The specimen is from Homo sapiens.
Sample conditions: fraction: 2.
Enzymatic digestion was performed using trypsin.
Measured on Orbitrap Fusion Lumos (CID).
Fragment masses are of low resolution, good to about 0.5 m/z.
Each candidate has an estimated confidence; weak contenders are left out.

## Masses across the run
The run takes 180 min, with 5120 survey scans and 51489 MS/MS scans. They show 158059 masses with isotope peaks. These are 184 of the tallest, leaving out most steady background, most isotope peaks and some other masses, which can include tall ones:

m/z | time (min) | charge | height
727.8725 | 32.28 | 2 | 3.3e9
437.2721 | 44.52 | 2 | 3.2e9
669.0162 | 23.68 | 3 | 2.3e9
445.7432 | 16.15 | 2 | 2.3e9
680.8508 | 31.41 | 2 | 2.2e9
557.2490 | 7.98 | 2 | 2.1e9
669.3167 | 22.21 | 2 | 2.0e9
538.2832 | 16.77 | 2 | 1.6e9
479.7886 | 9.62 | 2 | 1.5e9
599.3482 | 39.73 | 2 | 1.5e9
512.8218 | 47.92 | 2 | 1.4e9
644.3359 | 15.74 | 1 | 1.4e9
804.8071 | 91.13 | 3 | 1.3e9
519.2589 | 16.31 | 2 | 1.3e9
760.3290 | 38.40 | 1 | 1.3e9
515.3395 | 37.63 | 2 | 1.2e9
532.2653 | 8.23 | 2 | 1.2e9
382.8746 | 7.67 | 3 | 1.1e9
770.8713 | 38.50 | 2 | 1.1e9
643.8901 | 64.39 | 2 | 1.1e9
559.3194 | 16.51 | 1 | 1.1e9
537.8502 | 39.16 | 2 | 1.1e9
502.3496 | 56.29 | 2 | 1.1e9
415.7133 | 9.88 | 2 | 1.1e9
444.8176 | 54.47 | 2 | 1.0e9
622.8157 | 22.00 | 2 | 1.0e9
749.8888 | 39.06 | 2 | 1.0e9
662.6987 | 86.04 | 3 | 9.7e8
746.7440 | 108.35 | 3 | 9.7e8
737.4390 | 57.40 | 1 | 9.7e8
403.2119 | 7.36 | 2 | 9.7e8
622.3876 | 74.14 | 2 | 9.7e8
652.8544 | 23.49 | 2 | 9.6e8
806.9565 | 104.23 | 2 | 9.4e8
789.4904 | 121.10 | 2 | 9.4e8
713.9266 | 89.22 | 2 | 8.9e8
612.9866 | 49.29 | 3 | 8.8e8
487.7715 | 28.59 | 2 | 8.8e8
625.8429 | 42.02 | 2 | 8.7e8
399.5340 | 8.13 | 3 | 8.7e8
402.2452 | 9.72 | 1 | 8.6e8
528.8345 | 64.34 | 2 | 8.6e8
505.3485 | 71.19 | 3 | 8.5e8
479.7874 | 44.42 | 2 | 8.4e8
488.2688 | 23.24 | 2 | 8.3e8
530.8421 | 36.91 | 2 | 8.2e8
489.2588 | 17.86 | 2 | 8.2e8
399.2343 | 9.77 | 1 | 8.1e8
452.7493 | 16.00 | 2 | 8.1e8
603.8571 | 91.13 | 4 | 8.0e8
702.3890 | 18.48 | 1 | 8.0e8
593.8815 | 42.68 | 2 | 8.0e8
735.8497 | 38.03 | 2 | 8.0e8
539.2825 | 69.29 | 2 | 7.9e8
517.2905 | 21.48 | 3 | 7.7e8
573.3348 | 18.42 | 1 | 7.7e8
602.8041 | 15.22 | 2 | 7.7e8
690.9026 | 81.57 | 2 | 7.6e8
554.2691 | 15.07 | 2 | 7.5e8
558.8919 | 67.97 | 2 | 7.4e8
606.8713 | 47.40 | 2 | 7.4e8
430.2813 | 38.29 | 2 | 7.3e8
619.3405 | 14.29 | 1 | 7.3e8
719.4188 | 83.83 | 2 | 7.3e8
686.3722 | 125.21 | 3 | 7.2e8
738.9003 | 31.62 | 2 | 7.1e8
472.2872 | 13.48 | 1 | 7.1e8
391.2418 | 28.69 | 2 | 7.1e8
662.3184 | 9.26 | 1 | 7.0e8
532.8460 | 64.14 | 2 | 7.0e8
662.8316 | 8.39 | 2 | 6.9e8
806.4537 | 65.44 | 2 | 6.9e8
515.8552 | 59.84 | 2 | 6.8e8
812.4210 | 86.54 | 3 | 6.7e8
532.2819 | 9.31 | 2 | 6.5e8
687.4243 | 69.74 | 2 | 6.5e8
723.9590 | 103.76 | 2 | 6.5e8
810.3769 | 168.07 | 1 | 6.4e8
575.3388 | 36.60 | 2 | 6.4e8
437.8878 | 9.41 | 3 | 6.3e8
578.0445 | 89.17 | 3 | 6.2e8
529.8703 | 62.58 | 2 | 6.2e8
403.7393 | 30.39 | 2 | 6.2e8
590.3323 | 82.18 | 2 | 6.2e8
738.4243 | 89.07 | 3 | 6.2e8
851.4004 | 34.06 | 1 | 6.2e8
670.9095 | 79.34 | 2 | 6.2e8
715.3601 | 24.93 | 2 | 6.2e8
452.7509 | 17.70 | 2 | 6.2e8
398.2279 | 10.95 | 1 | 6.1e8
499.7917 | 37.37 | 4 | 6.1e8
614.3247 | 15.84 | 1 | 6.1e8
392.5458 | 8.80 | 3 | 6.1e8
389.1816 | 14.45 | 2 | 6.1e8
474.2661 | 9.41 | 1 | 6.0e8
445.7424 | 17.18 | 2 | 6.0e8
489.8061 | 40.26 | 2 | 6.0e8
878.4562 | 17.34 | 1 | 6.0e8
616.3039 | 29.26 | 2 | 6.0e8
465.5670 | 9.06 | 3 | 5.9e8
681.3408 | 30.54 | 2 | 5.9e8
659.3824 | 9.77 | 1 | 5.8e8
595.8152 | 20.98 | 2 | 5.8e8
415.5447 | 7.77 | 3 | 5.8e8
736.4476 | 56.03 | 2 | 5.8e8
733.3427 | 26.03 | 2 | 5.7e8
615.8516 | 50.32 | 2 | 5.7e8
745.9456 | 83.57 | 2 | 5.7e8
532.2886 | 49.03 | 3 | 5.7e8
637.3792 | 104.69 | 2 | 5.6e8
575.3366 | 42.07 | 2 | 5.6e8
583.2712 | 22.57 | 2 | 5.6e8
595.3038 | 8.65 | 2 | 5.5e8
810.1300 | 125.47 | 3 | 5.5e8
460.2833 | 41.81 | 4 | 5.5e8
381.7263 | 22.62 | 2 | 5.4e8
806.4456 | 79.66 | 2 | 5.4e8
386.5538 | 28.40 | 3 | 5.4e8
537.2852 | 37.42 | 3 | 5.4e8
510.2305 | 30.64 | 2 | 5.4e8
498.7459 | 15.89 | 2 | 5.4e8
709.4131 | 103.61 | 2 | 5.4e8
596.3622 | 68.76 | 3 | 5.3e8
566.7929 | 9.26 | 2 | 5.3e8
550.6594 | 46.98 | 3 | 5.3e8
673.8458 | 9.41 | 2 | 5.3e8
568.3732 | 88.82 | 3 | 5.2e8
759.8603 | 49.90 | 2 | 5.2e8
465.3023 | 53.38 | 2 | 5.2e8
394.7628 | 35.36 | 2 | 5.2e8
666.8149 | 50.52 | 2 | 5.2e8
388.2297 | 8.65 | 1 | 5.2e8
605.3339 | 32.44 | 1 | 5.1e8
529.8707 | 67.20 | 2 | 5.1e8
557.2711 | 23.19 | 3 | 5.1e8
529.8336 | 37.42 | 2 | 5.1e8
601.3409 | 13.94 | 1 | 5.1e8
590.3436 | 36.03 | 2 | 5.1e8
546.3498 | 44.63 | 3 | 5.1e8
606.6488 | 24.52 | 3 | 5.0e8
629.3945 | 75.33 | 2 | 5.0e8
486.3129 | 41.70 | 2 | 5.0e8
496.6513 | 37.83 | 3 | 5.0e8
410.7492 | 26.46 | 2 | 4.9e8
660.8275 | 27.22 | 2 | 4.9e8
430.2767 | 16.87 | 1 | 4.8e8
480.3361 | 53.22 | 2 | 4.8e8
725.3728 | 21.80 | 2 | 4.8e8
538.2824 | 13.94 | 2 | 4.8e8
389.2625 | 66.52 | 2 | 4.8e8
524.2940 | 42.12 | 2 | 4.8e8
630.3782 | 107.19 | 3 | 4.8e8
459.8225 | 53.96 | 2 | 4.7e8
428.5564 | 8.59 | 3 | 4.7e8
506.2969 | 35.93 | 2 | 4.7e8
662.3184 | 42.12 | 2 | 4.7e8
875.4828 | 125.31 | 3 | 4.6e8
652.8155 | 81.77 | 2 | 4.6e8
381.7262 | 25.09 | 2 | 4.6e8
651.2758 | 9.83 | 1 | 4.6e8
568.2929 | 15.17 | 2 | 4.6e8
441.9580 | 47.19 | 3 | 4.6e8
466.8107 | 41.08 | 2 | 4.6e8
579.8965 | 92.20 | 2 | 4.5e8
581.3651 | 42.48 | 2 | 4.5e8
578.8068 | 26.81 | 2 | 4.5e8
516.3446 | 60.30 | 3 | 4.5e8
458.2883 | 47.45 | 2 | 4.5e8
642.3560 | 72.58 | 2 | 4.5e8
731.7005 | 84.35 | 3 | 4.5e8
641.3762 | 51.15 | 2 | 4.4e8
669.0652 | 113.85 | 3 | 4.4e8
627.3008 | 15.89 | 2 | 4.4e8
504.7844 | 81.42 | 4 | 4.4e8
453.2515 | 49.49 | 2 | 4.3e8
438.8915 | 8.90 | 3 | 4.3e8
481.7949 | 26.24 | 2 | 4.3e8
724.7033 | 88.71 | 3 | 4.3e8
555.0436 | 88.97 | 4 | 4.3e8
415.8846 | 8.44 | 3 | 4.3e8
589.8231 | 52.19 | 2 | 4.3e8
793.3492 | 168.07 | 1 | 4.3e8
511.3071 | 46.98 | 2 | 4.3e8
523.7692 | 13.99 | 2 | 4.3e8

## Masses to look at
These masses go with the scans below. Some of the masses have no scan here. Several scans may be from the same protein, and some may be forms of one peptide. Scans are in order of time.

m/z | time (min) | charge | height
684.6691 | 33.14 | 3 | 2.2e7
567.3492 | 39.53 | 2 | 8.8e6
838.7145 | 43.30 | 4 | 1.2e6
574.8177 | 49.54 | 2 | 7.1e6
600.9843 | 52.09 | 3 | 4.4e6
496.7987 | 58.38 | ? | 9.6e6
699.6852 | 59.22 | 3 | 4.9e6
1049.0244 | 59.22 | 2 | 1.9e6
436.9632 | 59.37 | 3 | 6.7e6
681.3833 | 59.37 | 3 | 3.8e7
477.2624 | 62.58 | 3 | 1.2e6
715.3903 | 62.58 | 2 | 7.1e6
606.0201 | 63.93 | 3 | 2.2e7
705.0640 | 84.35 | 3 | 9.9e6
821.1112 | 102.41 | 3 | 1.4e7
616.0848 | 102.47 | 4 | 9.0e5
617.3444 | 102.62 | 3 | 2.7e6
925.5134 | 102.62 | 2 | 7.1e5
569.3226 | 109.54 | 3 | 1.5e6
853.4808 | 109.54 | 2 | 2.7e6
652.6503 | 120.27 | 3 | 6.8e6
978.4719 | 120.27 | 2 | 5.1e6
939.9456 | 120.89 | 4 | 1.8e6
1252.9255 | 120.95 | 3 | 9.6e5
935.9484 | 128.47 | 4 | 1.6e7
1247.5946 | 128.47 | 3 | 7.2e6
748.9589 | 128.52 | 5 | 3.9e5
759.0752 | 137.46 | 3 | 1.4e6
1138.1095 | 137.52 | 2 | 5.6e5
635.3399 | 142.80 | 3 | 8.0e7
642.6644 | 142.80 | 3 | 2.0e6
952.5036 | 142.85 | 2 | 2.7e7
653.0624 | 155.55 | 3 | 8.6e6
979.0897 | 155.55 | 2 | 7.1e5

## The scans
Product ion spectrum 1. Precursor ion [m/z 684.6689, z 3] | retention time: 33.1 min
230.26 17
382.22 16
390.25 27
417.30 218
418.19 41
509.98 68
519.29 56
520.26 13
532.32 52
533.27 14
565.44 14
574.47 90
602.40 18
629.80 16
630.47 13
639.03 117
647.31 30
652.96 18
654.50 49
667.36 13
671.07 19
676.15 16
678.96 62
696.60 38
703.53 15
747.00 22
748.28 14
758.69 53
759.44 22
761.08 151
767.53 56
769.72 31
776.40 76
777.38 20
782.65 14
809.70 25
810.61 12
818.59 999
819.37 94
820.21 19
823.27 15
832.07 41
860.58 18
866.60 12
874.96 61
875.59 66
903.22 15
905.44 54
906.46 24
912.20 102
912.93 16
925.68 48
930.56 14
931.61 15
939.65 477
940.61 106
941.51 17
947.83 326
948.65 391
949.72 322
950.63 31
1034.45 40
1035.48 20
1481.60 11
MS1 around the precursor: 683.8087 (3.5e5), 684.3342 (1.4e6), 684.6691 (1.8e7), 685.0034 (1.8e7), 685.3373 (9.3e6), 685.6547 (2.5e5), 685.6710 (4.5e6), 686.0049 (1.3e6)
Possible peptides:
1. [TMT6plex]-C[Carbamidomethyl]EQEEEK[TMT6plex]EDLER, near certain, 99%
Protein: Rab3 GTPase-activating protein catalytic subunit (RAB3GAP1, Q15042)
Peak labels:
417.30  y3
532.32  y4
509.98  y6²⁺
574.47  y7²⁺
639.03  y8²⁺
767.53  y10²⁺
832.07  y11²⁺
390.25  b1
519.29  b2
647.31  b3
776.40  b4
905.44  b5
1034.45  b6
696.60  b7²⁺
761.08  b8²⁺
818.59  b9²⁺
874.96  b10²⁺
939.65  b11²⁺
678.96  prec-H2O³⁺
418.19  y3 M+1
520.26  b2 M+1
533.27  y4 M+1
777.38  b4 M+1
906.46  b5 M+1
1035.48  b6 M+1

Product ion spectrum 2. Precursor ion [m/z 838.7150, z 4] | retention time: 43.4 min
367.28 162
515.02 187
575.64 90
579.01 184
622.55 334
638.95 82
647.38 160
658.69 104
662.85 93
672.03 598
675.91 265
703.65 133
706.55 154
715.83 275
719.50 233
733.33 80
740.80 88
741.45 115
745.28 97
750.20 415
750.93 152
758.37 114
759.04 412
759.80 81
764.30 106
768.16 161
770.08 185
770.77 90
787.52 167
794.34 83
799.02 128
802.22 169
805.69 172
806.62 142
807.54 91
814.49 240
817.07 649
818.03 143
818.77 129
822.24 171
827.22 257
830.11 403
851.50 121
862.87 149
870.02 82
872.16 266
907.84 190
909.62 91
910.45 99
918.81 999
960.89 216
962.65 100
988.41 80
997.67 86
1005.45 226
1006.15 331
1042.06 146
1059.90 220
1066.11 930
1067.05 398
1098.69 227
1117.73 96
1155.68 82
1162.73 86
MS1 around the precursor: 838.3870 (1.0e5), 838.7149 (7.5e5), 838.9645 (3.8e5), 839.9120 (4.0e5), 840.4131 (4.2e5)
Possible peptides:
1. [TMT6plex]-NEK[TMT6plex]PTQSVSSPEATSGSTGSVEK[TMT6plex]K[TMT6plex], near certain, 99%
Protein: Histone-lysine N-methyltransferase NSD3 (NSD3, Q9BZ95)
Peak labels:
733.33  y2
805.69  y12²⁺
870.02  y13²⁺
918.81  y14²⁺
1005.45  y16²⁺
1098.69  y18²⁺
1162.73  y19²⁺
515.02  b5²⁺
579.01  b6²⁺
622.55  b7²⁺
672.03  b8²⁺
759.04  b10²⁺
872.16  b12²⁺
907.84  b13²⁺
909.62  b4-H2O or y14-H2O²⁺

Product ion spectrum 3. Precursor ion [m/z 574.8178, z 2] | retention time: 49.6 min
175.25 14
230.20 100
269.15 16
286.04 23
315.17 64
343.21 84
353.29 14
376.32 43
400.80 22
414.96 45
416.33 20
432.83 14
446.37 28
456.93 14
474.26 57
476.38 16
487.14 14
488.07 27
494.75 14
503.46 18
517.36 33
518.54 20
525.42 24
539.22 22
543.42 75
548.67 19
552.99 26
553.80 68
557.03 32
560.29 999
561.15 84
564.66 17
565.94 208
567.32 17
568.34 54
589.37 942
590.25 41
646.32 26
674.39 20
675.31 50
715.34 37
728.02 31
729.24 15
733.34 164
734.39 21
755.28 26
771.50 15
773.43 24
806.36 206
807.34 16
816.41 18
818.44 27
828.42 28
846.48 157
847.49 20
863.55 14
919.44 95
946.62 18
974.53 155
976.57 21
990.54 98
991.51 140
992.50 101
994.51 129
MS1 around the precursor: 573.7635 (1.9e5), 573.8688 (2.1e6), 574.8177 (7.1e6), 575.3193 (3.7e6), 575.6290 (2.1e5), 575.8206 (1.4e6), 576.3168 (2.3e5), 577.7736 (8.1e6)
Possible peptides:
1. [TMT6plex]-LMDGSLQR, near certain, 99%
Protein: Mitogen-activated protein kinase kinase kinase 4 (MAP3K4, Q9Y6R4)
Peak labels:
560.29  y5
675.31  y6
806.36  y7
343.21  b1
474.26  b2
589.37  b3
646.32  b4
733.34  b5
846.48  b6
974.53  b7
286.04  y2-NH3
715.34  b5-H2O
828.42  b6-H2O
315.17  a1
446.37  a2
818.44  a6
565.94  prec-H2O²⁺
561.15  y5 M+1
590.25  b3 M+1
734.39  b5 M+1
807.34  y7 M+1
847.49  b6 M+1

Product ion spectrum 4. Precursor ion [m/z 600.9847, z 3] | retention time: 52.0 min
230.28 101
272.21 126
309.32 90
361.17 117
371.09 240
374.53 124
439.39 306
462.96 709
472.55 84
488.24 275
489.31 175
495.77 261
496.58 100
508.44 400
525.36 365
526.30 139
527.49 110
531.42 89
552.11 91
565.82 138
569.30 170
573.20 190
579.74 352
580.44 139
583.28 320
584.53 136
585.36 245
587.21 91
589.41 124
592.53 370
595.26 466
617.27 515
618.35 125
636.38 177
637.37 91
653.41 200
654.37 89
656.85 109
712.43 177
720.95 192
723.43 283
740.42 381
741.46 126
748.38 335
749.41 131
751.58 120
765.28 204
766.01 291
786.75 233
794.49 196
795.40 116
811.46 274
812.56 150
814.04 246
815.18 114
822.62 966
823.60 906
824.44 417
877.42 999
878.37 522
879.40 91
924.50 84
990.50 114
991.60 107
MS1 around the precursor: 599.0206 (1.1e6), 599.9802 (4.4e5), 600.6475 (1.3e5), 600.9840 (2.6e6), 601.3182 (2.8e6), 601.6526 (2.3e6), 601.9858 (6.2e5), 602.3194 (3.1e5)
Possible peptides:
1. [TMT6plex]-MQQMELASGAPRPR, near certain, 99%
Protein: [F-actin]-monooxygenase MICAL3 (MICAL3, Q7RTP6)
Peak labels:
272.21  y2
525.36  y4
653.41  y6
740.42  y7
811.46  y8
924.50  y9
462.96  y9²⁺
656.85  y12²⁺
720.95  y13²⁺
361.17  b1
617.27  b3
748.38  b4
877.42  b5
990.50  b6
531.42  b7²⁺
814.04  b13²⁺
636.38  y6-NH3
723.43  y7-NH3
565.82  b8-H2O²⁺
589.41  a3
595.26  prec-H2O³⁺
526.30  y4 M+1
618.35  b3 M+1
637.37  y6-NH3 M+1
654.37  y6 M+1
741.46  y7 M+1
749.41  b4 M+1
812.56  y8 M+1
878.37  b5 M+1

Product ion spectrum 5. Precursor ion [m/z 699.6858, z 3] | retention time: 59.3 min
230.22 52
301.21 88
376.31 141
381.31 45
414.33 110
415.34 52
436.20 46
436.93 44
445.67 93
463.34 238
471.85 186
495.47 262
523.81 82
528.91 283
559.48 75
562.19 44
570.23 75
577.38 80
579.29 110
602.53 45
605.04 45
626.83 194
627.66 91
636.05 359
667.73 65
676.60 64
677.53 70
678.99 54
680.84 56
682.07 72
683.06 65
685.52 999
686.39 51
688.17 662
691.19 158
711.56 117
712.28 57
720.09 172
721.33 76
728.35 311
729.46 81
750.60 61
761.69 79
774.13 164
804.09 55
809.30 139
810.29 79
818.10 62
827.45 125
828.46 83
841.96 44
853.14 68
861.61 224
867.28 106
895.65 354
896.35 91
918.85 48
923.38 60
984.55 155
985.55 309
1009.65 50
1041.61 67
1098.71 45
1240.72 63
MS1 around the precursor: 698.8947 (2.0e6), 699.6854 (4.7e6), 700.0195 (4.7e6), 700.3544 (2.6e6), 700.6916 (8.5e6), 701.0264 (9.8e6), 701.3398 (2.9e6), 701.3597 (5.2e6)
Possible peptides:
1. [TMT6plex]-FNAHGDANTIVC[Trioxidation]NSK[TMT6plex], very likely, 90%
Protein: Galectin-1 (LGALS1, P09382)
Peak labels:
376.31  y1
577.38  y3
728.35  y4
827.45  y5
414.33  y5²⁺
1041.61  y7
804.09  y13²⁺
562.19  b3
436.20  b6²⁺
471.85  b7²⁺
528.91  b8²⁺
579.29  b9²⁺
636.05  b10²⁺
685.52  b11²⁺
818.10  b13²⁺
861.61  b14²⁺
559.48  y3-H2O
626.83  b10-H2O²⁺
463.34  y2 or a2
729.46  y4 M+1
828.46  y5 M+1

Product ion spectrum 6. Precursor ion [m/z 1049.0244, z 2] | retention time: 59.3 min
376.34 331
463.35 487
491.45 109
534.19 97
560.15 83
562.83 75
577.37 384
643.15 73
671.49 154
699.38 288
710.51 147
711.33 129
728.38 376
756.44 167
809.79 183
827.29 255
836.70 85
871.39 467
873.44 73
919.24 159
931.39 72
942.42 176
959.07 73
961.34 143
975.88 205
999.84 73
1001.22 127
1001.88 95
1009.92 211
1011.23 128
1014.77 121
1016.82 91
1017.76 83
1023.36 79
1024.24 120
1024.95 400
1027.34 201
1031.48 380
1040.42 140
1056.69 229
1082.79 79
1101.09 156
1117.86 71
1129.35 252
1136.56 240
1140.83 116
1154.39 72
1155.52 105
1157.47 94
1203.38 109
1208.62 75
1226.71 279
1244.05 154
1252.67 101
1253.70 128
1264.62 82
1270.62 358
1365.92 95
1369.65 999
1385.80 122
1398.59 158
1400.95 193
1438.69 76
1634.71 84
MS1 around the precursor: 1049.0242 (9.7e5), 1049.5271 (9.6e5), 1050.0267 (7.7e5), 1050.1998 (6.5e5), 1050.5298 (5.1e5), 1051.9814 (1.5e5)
The same neutral mass as scan 5, at another charge and at about the same time. Recurring here: scan 5's y1, y3, y4 and y5.
Possible peptides:
1. [TMT6plex]-FNAHGDANTIVC[Trioxidation]NSK[TMT6plex], very likely, 90%
Protein: Galectin-1 (LGALS1, P09382)
Peak labels:
376.34  y1
463.35  y2
577.37  y3
728.38  y4
827.29  y5
1155.52  y8
1226.71  y9
1398.59  y11
699.38  b4
756.44  b5
871.39  b6
942.42  b7
1157.47  b9
1270.62  b10
1369.65  b11
1634.71  b13
1208.62  y9-H2O
1252.67  b10-H2O
1253.70  b10-NH3
534.19  a3
671.49  y10²⁺ or a4

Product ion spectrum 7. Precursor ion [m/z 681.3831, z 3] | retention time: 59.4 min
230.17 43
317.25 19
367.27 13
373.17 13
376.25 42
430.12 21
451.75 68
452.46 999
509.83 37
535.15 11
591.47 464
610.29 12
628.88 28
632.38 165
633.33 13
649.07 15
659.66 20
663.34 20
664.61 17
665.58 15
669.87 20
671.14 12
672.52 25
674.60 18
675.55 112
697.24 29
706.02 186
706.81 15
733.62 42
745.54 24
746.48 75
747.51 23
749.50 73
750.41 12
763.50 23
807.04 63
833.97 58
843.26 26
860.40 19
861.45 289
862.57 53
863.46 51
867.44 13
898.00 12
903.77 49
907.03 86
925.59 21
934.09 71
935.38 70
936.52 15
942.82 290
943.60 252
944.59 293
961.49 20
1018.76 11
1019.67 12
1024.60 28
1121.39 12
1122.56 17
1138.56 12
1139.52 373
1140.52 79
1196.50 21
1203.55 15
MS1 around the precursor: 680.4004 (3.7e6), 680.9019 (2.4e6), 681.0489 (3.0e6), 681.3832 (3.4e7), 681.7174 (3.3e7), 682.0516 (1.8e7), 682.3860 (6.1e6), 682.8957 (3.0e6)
Possible peptides:
1. [TMT6plex]-SLSDNDYDGIK[TMT6plex]K[TMT6plex], near certain, 99%
Protein: BRCA2 and CDKN1A-interacting protein (BCCIP, Q9P287)
Peak labels:
376.25  y1
733.62  y2
903.77  y4
452.46  y4²⁺
591.47  y6²⁺
706.02  y8²⁺
763.50  y9²⁺
807.04  y10²⁺
430.12  b2
632.38  b4
746.48  b5
861.45  b6
1024.60  b7
1139.52  b8
1196.50  b9
833.97  b11²⁺
675.55  prec-H2O³⁺
633.33  b4 M+1
747.51  b5 M+1
862.57  b6 M+1
1140.52  b8 M+1

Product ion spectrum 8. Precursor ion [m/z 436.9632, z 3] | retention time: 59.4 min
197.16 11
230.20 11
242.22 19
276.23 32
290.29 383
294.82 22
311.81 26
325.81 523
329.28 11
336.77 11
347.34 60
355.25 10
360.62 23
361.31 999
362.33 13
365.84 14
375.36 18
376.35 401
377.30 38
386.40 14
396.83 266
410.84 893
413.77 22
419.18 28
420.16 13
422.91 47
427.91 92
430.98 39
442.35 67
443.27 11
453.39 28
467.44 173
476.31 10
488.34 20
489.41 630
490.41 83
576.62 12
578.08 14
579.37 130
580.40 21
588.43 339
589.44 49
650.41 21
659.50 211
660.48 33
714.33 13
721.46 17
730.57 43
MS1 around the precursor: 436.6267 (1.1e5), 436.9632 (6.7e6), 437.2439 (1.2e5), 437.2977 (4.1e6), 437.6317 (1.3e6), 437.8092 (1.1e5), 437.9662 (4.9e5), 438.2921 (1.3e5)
Possible peptides:
1. [TMT6plex]-VIHAAVLK[TMT6plex], near certain, 99%
Protein: Rab3 GTPase-activating protein catalytic subunit (RAB3GAP1, Q15042)
Peak labels:
376.35  y1
489.41  y2
588.43  y3
294.82  y3²⁺
659.50  y4
730.57  y5
442.35  b2
579.37  b3
650.41  b4
325.81  b4²⁺
721.46  b5
361.31  b5²⁺
410.84  b6²⁺
467.44  b7²⁺
290.29  b3²⁺ or y6³⁺
377.30  y1 M+1
443.27  b2 M+1
490.41  y2 M+1
580.40  b3 M+1
589.44  y3 M+1
660.48  y4 M+1

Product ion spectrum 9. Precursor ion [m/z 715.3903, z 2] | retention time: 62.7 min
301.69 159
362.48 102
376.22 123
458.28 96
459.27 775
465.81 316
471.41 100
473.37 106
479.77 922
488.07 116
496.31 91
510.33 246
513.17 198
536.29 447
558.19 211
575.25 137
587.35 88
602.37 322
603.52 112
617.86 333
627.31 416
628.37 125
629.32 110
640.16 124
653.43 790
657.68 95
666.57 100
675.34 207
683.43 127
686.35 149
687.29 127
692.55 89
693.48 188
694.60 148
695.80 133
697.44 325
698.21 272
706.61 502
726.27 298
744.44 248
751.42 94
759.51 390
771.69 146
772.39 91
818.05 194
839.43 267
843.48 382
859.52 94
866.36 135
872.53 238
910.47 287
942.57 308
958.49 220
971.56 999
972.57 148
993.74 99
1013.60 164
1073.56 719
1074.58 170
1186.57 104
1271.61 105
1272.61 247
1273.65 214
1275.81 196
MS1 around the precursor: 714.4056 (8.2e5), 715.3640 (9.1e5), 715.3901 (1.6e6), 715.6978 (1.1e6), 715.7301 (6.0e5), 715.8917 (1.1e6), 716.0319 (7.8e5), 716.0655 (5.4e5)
Possible peptides:
1. [TMT6plex]-GGDVWVVAQNR, near certain, 99%
Protein: GTP-binding protein 10 (GTPBP10, A4D1E9)
Peak labels:
587.35  y5
686.35  y6
872.53  y7
971.56  y8
459.27  b3
744.44  b5
843.48  b6
942.57  b7
1013.60  b8
706.61  prec-H2O²⁺
972.57  y8 M+1

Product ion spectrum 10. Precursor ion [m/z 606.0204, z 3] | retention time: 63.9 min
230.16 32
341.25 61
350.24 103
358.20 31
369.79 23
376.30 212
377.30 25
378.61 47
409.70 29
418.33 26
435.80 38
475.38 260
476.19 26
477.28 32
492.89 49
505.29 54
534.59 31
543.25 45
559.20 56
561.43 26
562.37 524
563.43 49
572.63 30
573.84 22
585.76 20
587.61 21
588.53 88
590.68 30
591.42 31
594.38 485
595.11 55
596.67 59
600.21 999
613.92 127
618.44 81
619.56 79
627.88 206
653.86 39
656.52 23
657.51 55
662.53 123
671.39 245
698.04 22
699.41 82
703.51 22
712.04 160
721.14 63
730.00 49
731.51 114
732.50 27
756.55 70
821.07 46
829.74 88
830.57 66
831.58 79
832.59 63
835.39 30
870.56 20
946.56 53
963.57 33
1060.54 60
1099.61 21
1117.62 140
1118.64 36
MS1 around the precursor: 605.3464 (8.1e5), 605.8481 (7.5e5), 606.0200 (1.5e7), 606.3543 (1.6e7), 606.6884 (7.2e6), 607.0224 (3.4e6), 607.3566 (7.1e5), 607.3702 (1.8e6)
Possible peptides:
1. [TMT6plex]-QFLLTNNGHSVK[TMT6plex], near certain, 99%
Protein: Carbonic anhydrase 12 (CA12, O43570)
Peak labels:
376.30  y1
475.38  y2
562.37  y3
699.41  y4
350.24  y4²⁺
756.55  y5
870.56  y6
435.80  y6²⁺
492.89  y7²⁺
543.25  y8²⁺
656.52  y10²⁺
730.00  y11²⁺
505.29  b2
618.44  b3
731.51  b4
946.56  b6
1060.54  b7
1117.62  b8
627.88  b9²⁺
671.39  b10²⁺
1099.61  b8-H2O
662.53  b10-H2O²⁺
712.04  b11-H2O²⁺
477.28  a2
703.51  a4
377.30  y1 M+1
476.19  y2 M+1
563.43  y3 M+1
732.50  b4 M+1
1118.64  b8 M+1

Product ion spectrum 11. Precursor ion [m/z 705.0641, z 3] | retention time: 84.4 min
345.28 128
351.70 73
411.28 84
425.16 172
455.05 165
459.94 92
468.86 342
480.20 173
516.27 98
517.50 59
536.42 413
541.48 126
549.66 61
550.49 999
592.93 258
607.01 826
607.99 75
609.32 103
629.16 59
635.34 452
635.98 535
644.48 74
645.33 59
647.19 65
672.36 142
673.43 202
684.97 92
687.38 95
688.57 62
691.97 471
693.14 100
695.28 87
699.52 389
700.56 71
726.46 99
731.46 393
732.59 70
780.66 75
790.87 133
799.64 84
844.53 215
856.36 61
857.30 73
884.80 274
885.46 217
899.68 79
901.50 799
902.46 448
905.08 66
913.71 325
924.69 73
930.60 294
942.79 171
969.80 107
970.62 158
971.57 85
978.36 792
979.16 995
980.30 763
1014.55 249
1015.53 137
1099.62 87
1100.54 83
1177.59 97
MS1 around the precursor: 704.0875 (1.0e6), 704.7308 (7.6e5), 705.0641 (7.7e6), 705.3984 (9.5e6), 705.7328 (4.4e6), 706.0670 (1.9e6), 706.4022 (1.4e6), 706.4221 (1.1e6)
Possible peptides:
1. [TMT6plex]-DK[TMT6plex]FSYIGLSQNNLR, near certain, 99%
Protein: Ran-binding protein 9 (RANBP9, Q96S59)
Peak labels:
516.27  y4
644.48  y5
731.46  y6
844.53  y7
901.50  y8
1014.55  y9
1177.59  y10
885.46  y13²⁺
345.28  b1
351.70  b2²⁺
468.86  b4²⁺
1099.62  b5
550.49  b5²⁺
607.01  b6²⁺
635.34  b7²⁺
691.97  b8²⁺
799.64  b10²⁺
856.36  b11²⁺
913.71  b12²⁺
726.46  b9-H2O²⁺
732.59  y6 M+1
902.46  y8 M+1
1015.53  y9 M+1

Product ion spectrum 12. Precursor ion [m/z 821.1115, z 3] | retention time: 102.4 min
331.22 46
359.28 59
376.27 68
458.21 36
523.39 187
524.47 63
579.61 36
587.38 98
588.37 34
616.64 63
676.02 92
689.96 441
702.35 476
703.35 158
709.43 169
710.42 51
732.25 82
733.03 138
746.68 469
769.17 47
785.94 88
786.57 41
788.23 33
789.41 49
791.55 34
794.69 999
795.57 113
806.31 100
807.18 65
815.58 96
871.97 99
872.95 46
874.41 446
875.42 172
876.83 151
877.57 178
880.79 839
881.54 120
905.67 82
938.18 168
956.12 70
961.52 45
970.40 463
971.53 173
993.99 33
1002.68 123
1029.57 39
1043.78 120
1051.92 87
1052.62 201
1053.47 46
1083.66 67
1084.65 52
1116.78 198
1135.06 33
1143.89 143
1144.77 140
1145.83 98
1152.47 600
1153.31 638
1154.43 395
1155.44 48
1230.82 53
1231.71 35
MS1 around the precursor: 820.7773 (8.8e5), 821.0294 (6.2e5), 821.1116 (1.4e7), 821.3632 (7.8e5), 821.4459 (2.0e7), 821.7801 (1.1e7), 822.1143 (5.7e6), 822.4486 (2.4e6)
Possible peptides:
1. [TMT6plex]-EVEDGDK[TMT6plex]FIFNGEFK[TMT6plex], near certain, 99%
Protein: Cullin-4A (CUL4A, Q13619)
Peak labels:
376.27  y1
523.39  y2
709.43  y4
1083.66  y7
1230.82  y8
794.69  y9²⁺
880.79  y11²⁺
938.18  y12²⁺
1002.68  y13²⁺
1051.92  y14²⁺
458.21  b2
587.38  b3
702.35  b4
874.41  b6
1231.71  b7
689.96  b8²⁺
746.68  b9²⁺
876.83  b11²⁺
905.67  b12²⁺
1043.78  b14²⁺
331.22  a1
785.94  y9-NH3²⁺ or y9-H2O²⁺
871.97  y11-NH3²⁺ or y11-H2O²⁺
970.40  y6 or b13²⁺
524.47  y2 M+1
588.37  b3 M+1
703.35  b4 M+1
710.42  y4 M+1
875.42  b6 M+1
1084.65  y7 M+1

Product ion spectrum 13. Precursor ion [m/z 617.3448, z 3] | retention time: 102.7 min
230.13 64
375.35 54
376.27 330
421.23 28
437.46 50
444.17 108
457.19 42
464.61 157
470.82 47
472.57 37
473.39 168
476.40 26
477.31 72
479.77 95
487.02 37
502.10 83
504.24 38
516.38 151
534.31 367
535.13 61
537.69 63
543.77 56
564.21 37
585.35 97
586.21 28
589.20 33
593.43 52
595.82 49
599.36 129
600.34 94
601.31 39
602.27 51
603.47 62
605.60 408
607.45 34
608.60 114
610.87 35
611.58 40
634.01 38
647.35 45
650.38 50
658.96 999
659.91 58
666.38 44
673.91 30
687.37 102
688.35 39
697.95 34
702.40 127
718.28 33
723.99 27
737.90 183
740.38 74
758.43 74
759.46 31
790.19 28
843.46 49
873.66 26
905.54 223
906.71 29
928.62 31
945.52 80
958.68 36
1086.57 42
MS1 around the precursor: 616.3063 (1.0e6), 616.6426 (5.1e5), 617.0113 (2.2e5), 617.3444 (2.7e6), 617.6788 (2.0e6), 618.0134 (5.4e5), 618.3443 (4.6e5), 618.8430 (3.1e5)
Possible peptides:
1. [TMT6plex]-APSWSFPSNLGTK[TMT6plex], near certain, 99%
Protein: Diphthine methyltransferase (DPH7, Q9BTV6)
Peak labels:
376.27  y1
477.31  y2
534.31  y3
647.35  y4
945.52  y7
473.39  y7²⁺
758.43  b5
905.54  b6
502.10  b7²⁺
602.27  b9²⁺
658.96  b10²⁺
687.37  b11²⁺
737.90  b12²⁺
516.38  y3-H2O
740.38  b5-H2O
444.17  b6-H2O²⁺
457.19  a3
535.13  y3 M+1
759.46  b5 M+1
906.71  b6 M+1

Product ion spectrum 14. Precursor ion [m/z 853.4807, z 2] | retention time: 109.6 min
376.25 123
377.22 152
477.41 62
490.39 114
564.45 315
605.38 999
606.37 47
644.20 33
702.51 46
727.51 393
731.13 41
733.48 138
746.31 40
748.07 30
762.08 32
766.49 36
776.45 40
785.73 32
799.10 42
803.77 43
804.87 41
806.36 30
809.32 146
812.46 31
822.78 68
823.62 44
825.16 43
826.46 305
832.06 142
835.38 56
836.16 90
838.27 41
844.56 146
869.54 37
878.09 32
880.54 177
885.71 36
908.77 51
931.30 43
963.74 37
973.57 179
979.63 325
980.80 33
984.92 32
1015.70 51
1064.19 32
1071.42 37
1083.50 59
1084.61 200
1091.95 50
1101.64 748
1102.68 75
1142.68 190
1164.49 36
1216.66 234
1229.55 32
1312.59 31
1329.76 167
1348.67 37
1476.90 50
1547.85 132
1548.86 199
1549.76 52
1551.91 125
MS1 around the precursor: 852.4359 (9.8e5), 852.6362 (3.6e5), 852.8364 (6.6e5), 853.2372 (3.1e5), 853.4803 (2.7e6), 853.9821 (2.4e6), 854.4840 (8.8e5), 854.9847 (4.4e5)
Possible peptides:
1. [TMT6plex]-FIDQFVYSTK[TMT6plex], near certain, 99%
Protein: Histone-lysine N-methyltransferase NSD3 (NSD3, Q9BZ95)
Peak labels:
376.25  y1
477.41  y2
564.45  y3
727.51  y4
826.46  y5
973.57  y6
1101.64  y7
1216.66  y8
1329.76  y9
377.22  b1
490.39  b2
605.38  b3
733.48  b4
880.54  b5
979.63  b6
1142.68  b7
1229.55  b8
1084.61  y7-NH3
844.56  prec-H2O²⁺
606.37  b3 M+1
980.80  b6 M+1
1102.68  y7 M+1

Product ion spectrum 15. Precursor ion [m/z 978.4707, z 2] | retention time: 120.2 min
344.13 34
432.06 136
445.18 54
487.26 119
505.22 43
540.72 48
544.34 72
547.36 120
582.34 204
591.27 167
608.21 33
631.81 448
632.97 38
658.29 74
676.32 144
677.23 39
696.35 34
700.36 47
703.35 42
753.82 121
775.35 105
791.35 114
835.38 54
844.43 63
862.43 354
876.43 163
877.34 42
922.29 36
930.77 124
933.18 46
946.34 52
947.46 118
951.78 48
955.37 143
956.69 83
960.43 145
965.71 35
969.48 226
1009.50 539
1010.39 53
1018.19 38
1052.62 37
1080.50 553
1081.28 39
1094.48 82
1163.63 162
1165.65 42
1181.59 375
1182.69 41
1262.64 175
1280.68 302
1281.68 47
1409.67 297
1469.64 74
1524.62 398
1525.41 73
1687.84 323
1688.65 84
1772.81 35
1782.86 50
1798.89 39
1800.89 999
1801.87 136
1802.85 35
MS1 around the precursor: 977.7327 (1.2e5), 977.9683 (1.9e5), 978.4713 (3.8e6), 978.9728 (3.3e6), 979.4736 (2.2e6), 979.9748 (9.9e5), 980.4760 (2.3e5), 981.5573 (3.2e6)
Possible peptides:
1. [TMT6plex]-SGIGSC[Carbamidomethyl]AFATVEDYLH, near certain, 99%
Protein: Ran-binding protein 9 (RANBP9, Q96S59)
Peak labels:
432.06  y3
547.36  y4
676.32  y5
775.35  y6
876.43  y7
947.46  y8
1094.48  y9
1165.65  y10
1469.64  y13
487.26  b3
544.34  b4
791.35  b6
862.43  b7
1009.50  b8
1080.50  b9
1181.59  b10
1280.68  b11
1409.67  b12
1524.62  b13
1687.84  b14
1800.89  b15
658.29  y5-H2O
844.43  b7-H2O
1163.63  b10-H2O
1262.64  b11-H2O
1782.86  b15-H2O
1052.62  a9
1772.81  a15
969.48  prec-H2O²⁺
677.23  y5 M+1
877.34  y7 M+1
1010.39  b8 M+1
1182.69  b10 M+1
1281.68  b11 M+1
1688.65  b14 M+1
1801.87  b15 M+1

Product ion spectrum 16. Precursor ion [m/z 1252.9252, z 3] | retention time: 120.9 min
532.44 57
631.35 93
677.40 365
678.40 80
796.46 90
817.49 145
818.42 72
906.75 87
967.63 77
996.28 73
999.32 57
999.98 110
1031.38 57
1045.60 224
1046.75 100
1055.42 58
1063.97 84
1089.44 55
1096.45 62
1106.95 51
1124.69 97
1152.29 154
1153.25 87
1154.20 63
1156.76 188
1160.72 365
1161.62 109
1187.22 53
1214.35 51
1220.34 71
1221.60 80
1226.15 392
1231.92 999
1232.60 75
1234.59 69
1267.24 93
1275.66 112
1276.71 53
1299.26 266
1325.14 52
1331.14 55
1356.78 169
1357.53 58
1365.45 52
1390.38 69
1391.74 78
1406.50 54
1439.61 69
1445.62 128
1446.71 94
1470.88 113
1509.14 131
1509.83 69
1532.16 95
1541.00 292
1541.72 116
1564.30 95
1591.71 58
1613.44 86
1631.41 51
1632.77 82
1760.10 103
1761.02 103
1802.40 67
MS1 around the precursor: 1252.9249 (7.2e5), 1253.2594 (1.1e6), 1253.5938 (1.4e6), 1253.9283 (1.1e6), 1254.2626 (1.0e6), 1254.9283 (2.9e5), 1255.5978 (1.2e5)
Possible peptides:
1. [TMT6plex]-GGAFDGTM[Oxidation]NGPFGHGYGEGAGEGIDDVEWVVGK[TMT6plex], near certain, 99%
Protein: EH domain-containing protein 1 (EHD1, Q9H4M9)
Peak labels:
532.44  y3
631.35  y4
817.49  y5
1045.60  y7
1160.72  y8
1275.66  y9
1445.62  y11
1760.10  y15
1152.29  y20²⁺
1331.14  y24²⁺
1541.00  y28²⁺
677.40  b5
1096.45  b9
1591.71  b14
796.46  b14²⁺
906.75  b16²⁺
999.32  b18²⁺
1156.76  b22²⁺
1299.26  b25²⁺
1356.78  b26²⁺
1470.88  b28²⁺
1613.44  b30²⁺
1532.16  y28-NH3²⁺ or y28-H2O²⁺
678.40  b5 M+1
818.42  y5 M+1
1046.75  y7 M+1
1161.62  y8 M+1
1276.71  y9 M+1
1446.71  y11 M+1
1761.02  y15 M+1

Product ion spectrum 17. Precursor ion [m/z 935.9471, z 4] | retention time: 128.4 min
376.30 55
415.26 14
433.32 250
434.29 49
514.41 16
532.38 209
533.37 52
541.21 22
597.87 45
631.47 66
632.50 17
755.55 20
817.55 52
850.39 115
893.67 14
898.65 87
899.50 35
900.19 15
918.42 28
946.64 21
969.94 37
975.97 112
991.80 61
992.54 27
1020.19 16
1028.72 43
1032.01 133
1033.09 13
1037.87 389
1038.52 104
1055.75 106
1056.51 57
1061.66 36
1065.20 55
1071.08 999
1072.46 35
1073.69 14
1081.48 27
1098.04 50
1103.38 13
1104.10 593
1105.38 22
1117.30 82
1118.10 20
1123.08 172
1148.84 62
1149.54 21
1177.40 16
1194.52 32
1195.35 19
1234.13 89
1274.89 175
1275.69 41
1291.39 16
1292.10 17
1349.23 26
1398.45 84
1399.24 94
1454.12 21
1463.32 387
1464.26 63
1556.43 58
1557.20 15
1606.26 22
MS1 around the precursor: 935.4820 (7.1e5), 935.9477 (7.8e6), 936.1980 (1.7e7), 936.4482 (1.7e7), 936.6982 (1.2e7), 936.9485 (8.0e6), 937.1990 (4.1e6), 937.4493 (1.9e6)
Relative to scan 16, the neutral mass is about 15.99 Da lighter. Shared peaks include scan 16's y3, y4 and y5. Shifted by that mass, divided by the ion's charge: that scan's b16²⁺ to 898.65.
Possible peptides:
1. [TMT6plex]-GGAFDGTMNGPFGHGYGEGAGEGIDDVEWVVGK[TMT6plex], near certain, 99%
Protein: EH domain-containing protein 1 (EHD1, Q9H4M9)
Peak labels:
376.30  y1
433.32  y2
532.38  y3
631.47  y4
817.55  y5
946.64  y6
898.65  b16²⁺
1055.75  b20²⁺
1398.45  b27²⁺
434.29  y2 M+1
533.37  y3 M+1
632.50  y4 M+1

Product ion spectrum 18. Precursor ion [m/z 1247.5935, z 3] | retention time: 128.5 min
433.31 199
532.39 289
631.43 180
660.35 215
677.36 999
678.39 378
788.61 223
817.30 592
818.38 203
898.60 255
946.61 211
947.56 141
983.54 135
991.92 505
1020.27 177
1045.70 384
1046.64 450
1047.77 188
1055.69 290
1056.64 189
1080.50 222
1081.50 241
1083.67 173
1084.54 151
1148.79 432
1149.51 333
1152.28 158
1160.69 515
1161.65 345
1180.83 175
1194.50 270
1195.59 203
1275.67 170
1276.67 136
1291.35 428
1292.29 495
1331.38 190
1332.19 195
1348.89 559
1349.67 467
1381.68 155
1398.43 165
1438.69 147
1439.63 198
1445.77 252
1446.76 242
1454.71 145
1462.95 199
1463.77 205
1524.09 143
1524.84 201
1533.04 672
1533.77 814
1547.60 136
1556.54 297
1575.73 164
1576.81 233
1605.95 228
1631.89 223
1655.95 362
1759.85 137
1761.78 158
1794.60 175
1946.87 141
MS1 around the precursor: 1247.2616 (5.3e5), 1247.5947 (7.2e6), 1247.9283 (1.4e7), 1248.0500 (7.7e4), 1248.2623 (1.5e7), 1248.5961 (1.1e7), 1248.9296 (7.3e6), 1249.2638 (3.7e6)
Same neutral mass as scan 17, at another charge and at about the same time. Shared peaks include scan 17's b16²⁺, b20²⁺, b27²⁺, y2, y3, y4 and y6.
Possible peptides:
1. [TMT6plex]-GGAFDGTMNGPFGHGYGEGAGEGIDDVEWVVGK[TMT6plex], near certain, 99%
Protein: EH domain-containing protein 1 (EHD1, Q9H4M9)
Peak labels:
433.31  y2
532.39  y3
631.43  y4
946.61  y6
1045.70  y7
1160.69  y8
1275.67  y9
1445.77  y11
1631.89  y13
1759.85  y15
1083.67  y19²⁺
1152.28  y20²⁺
1180.83  y21²⁺
1331.38  y24²⁺
1533.04  y28²⁺
677.36  b5
1080.50  b9
1381.68  b12
1438.69  b13
1575.73  b14
788.61  b14²⁺
898.60  b16²⁺
991.92  b18²⁺
1020.27  b19²⁺
1055.69  b20²⁺
1148.79  b22²⁺
1291.35  b25²⁺
1348.89  b26²⁺
1398.43  b27²⁺
1462.95  b28²⁺
678.39  b5 M+1
947.56  y6 M+1
1161.65  y8 M+1
1276.67  y9 M+1
1446.76  y11 M+1

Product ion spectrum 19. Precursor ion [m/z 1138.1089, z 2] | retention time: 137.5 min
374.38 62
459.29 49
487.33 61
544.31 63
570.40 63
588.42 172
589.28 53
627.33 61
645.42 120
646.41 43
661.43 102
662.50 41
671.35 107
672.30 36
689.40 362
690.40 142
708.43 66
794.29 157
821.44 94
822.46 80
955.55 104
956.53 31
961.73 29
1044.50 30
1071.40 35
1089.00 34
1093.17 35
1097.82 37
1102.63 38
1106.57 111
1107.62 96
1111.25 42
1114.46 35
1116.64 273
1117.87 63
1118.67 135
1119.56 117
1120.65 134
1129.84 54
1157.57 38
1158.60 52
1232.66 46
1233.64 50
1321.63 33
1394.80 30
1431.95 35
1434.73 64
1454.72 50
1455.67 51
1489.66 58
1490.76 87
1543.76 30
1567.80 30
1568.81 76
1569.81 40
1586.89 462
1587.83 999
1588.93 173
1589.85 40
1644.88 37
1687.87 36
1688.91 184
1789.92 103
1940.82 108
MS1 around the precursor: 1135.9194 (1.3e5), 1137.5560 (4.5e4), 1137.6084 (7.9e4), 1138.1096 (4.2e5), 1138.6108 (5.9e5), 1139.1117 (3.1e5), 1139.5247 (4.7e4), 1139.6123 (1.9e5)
Possible peptides:
1. [TMT6plex]-GSLTTPPC[Carbamidomethyl]NPTVLWTVFR, near certain, 99%
Protein: Carbonic anhydrase 12 (CA12, O43570)
Peak labels:
708.43  y5
821.44  y6
1118.67  y9
1232.66  y10
1489.66  y12
1586.89  y13
794.29  y13²⁺
1687.87  y14
374.38  b2
487.33  b3
588.42  b4
689.40  b5
1157.57  b9
1454.72  b12
1567.80  b13
1568.81  y13-H2O
570.40  b4-H2O
671.35  b5-H2O
459.29  a3
661.43  a5
589.28  b4 M+1
672.30  b5-H2O M+1
1119.56  y9 M+1
1455.67  b12 M+1

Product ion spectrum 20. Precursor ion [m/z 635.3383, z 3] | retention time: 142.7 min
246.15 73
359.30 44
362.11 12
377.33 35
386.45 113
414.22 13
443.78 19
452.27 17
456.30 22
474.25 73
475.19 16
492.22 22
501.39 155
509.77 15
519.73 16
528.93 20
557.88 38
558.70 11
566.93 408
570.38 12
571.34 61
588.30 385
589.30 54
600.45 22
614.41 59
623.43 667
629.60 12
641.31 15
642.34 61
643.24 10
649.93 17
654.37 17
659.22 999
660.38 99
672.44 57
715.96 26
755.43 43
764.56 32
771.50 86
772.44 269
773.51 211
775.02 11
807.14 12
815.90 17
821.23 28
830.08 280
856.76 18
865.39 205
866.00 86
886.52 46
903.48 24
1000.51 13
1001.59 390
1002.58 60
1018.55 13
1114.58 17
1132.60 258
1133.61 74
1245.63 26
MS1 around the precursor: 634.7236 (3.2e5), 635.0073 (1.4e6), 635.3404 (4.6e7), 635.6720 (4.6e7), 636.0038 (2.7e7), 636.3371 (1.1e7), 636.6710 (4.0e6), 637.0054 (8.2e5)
Possible peptides:
1. [TMT6plex]-LLDTVDDMLANDIAR, near certain, 99%
Protein: EH domain-containing protein 1 (EHD1, Q9H4M9)
Peak labels:
246.15  y2
359.30  y3
474.25  y4
588.30  y5
772.44  y7
903.48  y8
1018.55  y9
672.44  b4
771.50  b5
886.52  b6
1001.59  b7
501.39  b7²⁺
1132.60  b8
566.93  b8²⁺
1245.63  b9
623.43  b9²⁺
830.08  b13²⁺
865.39  b14²⁺
642.34  y6-NH3
755.43  y7-NH3
492.22  b7-H2O²⁺
557.88  b8-H2O²⁺
614.41  b9-H2O²⁺
764.56  b12-H2O²⁺
386.45  b5²⁺ or y7²⁺
659.22  y6 or b10²⁺
475.19  y4 M+1
589.30  y5 M+1
643.24  y6-NH3 M+1
1002.58  b7 M+1

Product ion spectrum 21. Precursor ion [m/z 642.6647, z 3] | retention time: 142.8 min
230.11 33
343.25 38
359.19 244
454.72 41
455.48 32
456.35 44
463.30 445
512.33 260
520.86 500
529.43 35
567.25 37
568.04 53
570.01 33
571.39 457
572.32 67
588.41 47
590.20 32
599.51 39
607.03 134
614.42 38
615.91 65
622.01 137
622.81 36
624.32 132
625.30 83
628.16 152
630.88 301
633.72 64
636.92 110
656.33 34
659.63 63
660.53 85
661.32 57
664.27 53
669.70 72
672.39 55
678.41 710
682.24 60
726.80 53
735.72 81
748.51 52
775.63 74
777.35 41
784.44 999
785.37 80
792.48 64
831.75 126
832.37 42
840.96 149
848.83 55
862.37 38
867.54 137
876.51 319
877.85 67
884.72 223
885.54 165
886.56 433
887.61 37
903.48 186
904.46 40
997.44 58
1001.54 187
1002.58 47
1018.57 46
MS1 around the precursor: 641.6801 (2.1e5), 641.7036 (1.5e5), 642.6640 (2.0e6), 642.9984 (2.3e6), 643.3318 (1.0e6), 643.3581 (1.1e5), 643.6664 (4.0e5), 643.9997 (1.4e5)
Relative to scan 20, this peptide measures about 21.98 Da heavier. Recurring here: scan 20's b4, y3, y5, y8 and y9. Moved by the same mass, divided by the ion's charge: scan 20's b7²⁺ to 512.33, b13²⁺ to 840.96, b14²⁺ to 876.51.
Possible peptides:
1. [TMT6plex]-LLDTVDDMLANDIAR and a sodium ion in place of a proton (+21.982 Da), position not fixed by the fragments, very likely, 90%
Protein: EH domain-containing protein 1 (EHD1, Q9H4M9)
Peak labels:
359.19  y3
588.41  y5
903.48  y8
1018.57  y9
628.16  y11²⁺
678.41  y12²⁺
735.72  y13²⁺
792.48  y14²⁺
343.25  b1
571.39  b3
672.39  b4
512.33  b7²⁺
784.44  b12²⁺
840.96  b13²⁺
876.51  b14²⁺
1001.54  y9-NH3
867.54  b14-H2O²⁺
636.92  prec-H2O³⁺
572.32  b3 M+1
904.46  y8 M+1
1002.58  y9-NH3 M+1

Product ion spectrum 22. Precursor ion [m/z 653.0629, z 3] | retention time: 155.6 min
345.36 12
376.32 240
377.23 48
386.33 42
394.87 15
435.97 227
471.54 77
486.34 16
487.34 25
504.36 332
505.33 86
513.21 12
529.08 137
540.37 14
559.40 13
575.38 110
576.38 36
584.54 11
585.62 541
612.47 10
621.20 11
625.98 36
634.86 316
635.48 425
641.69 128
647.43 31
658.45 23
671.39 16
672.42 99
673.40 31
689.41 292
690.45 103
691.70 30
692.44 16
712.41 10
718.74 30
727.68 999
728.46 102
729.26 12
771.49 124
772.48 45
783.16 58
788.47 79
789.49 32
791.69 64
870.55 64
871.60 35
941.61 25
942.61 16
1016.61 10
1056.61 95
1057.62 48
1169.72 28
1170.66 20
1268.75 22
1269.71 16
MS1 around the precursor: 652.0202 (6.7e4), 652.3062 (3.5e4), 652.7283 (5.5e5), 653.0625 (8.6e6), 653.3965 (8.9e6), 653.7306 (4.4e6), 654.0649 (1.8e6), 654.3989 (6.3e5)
Possible peptides:
1. [TMT6plex]-SLEVLVADLVNAQK[TMT6plex], near certain, 99%
Protein: E3 ubiquitin-protein ligase XIAP (XIAP, P98170)
Peak labels:
376.32  y1
504.36  y2
575.38  y3
689.41  y4
788.47  y5
1016.61  y7
658.45  b4
771.49  b5
870.55  b6
435.97  b6²⁺
941.61  b7
471.54  b7²⁺
1056.61  b8
529.08  b8²⁺
1169.72  b9
585.62  b9²⁺
1268.75  b10
634.86  b10²⁺
727.68  b12²⁺
791.69  b13²⁺
487.34  y2-NH3
672.42  y4-NH3
625.98  b10-H2O²⁺
641.69  y10-H2O²⁺ or y10-NH3²⁺
377.23  y1 M+1
505.33  y2 M+1
673.40  y4-NH3 M+1
690.45  y4 M+1
772.48  b5 M+1
789.49  y5 M+1
871.60  b6 M+1
942.61  b7 M+1
1057.62  b8 M+1
1170.66  b9 M+1
1269.71  b10 M+1

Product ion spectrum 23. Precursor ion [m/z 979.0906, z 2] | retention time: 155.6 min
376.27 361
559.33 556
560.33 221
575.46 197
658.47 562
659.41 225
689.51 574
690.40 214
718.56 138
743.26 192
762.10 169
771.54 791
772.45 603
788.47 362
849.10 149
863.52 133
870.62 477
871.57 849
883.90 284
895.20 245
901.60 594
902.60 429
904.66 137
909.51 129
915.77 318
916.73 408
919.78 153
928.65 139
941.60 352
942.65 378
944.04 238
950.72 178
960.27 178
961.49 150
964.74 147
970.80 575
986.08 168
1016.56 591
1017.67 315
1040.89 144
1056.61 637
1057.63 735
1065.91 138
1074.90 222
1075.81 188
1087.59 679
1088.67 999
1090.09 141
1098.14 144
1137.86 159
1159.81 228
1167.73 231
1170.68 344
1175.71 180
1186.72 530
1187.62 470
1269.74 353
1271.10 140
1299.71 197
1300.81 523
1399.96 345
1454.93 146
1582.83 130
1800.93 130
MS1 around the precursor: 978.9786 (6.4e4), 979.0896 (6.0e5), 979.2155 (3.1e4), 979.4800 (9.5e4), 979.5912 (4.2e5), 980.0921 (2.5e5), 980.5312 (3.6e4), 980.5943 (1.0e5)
The same neutral mass as scan 22, in a different charge state and at about the same time. The peaks in common include scan 22's b6, b7, b8, y1, y3, y4, y5 and y7.
Possible peptides:
1. [TMT6plex]-SLEVLVADLVNAQK[TMT6plex], near certain, 99%
Protein: E3 ubiquitin-protein ligase XIAP (XIAP, P98170)
Peak labels:
376.27  y1
575.46  y3
689.51  y4
788.47  y5
901.60  y6
1016.56  y7
1087.59  y8
1186.72  y9
1299.71  y10
559.33  b3
658.47  b4
771.54  b5
870.62  b6
941.60  b7
1056.61  b8
560.33  b3 M+1
659.41  b4 M+1
690.40  y4 M+1
902.60  y6 M+1
1017.67  y7 M+1
1187.62  y9 M+1

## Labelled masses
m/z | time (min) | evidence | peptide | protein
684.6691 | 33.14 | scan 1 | [TMT6plex]-C[Carbamidomethyl]EQEEEK[TMT6plex]EDLER | RAB3GAP1
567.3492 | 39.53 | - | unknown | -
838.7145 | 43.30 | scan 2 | [TMT6plex]-NEK[TMT6plex]PTQSVSSPEATSGSTGSVEK[TMT6plex]K[TMT6plex] | NSD3
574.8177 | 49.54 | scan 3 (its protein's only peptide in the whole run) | [TMT6plex]-LMDGSLQR | MAP3K4 (rests on one peptide)
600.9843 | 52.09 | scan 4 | [TMT6plex]-MQQMELASGAPRPR | MICAL3
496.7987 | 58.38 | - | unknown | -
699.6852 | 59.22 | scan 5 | [TMT6plex]-FNAHGDANTIVC[Trioxidation]NSK[TMT6plex] | LGALS1
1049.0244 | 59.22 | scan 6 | [TMT6plex]-FNAHGDANTIVC[Trioxidation]NSK[TMT6plex] | LGALS1
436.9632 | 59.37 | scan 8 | [TMT6plex]-VIHAAVLK[TMT6plex] | RAB3GAP1
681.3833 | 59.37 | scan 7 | [TMT6plex]-SLSDNDYDGIK[TMT6plex]K[TMT6plex] | BCCIP
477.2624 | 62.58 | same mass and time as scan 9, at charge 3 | [TMT6plex]-GGDVWVVAQNR | GTPBP10
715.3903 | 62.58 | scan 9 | [TMT6plex]-GGDVWVVAQNR | GTPBP10
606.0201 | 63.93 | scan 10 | [TMT6plex]-QFLLTNNGHSVK[TMT6plex] | CA12
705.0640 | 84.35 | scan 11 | [TMT6plex]-DK[TMT6plex]FSYIGLSQNNLR | RANBP9
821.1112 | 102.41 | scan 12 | [TMT6plex]-EVEDGDK[TMT6plex]FIFNGEFK[TMT6plex] | CUL4A
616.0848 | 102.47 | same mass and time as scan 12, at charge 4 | [TMT6plex]-EVEDGDK[TMT6plex]FIFNGEFK[TMT6plex] | CUL4A
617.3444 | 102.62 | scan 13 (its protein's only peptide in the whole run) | [TMT6plex]-APSWSFPSNLGTK[TMT6plex] | DPH7 (rests on one peptide)
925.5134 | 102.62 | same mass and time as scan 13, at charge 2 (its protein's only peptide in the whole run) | [TMT6plex]-APSWSFPSNLGTK[TMT6plex] | DPH7 (rests on one peptide)
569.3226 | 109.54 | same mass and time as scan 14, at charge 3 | [TMT6plex]-FIDQFVYSTK[TMT6plex] | NSD3
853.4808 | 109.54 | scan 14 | [TMT6plex]-FIDQFVYSTK[TMT6plex] | NSD3
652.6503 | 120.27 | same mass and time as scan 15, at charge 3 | [TMT6plex]-SGIGSC[Carbamidomethyl]AFATVEDYLH | RANBP9
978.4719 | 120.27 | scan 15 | [TMT6plex]-SGIGSC[Carbamidomethyl]AFATVEDYLH | RANBP9
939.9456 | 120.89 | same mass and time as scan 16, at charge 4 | [TMT6plex]-GGAFDGTM[Oxidation]NGPFGHGYGEGAGEGIDDVEWVVGK[TMT6plex] | EHD1
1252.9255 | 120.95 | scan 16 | [TMT6plex]-GGAFDGTM[Oxidation]NGPFGHGYGEGAGEGIDDVEWVVGK[TMT6plex] | EHD1
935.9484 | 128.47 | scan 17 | [TMT6plex]-GGAFDGTMNGPFGHGYGEGAGEGIDDVEWVVGK[TMT6plex] | EHD1
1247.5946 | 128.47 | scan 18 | [TMT6plex]-GGAFDGTMNGPFGHGYGEGAGEGIDDVEWVVGK[TMT6plex] | EHD1
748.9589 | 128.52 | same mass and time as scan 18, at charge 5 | [TMT6plex]-GGAFDGTMNGPFGHGYGEGAGEGIDDVEWVVGK[TMT6plex] | EHD1
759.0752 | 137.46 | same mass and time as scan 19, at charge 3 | [TMT6plex]-GSLTTPPC[Carbamidomethyl]NPTVLWTVFR | CA12
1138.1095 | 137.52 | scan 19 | [TMT6plex]-GSLTTPPC[Carbamidomethyl]NPTVLWTVFR | CA12
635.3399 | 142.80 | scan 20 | [TMT6plex]-LLDTVDDMLANDIAR | EHD1
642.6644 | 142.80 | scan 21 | [TMT6plex]-LLDTVDDMLANDIAR plus a sodium ion in place of a proton (+21.982 Da), site not determined | EHD1
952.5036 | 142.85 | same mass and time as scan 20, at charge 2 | [TMT6plex]-LLDTVDDMLANDIAR | EHD1
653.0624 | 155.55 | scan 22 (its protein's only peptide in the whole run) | [TMT6plex]-SLEVLVADLVNAQK[TMT6plex] | XIAP (rests on one peptide)
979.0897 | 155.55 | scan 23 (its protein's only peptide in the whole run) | [TMT6plex]-SLEVLVADLVNAQK[TMT6plex] | XIAP (rests on one peptide)

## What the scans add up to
- Scans 1 and 8: 2 peptides of Rab3 GTPase-activating protein catalytic subunit (RAB3GAP1, Q15042). These scans cover residues 784-791 and 858-869 of its 981 residues.
- Scans 2 and 14: 2 peptides of Histone-lysine N-methyltransferase NSD3 (NSD3, Q9BZ95). These scans cover residues 518-527 and 552-575 of its 1437 residues.
- Scans 10 and 19: 2 peptides of Carbonic anhydrase 12 (CA12, O43570). These scans cover residues 86-97 and 223-240 of its 354 residues.
- Scans 11 and 15: 2 peptides of Ran-binding protein 9 (RANBP9, Q96S59). These scans cover residues 173-186 and 714-729 of its 729 residues.
- Scans 16, 17, 18, 20 and 21: 2 peptides of EH domain-containing protein 1 (EHD1, Q9H4M9). These scans cover residues 378-392 and 411-443 of its 534 residues.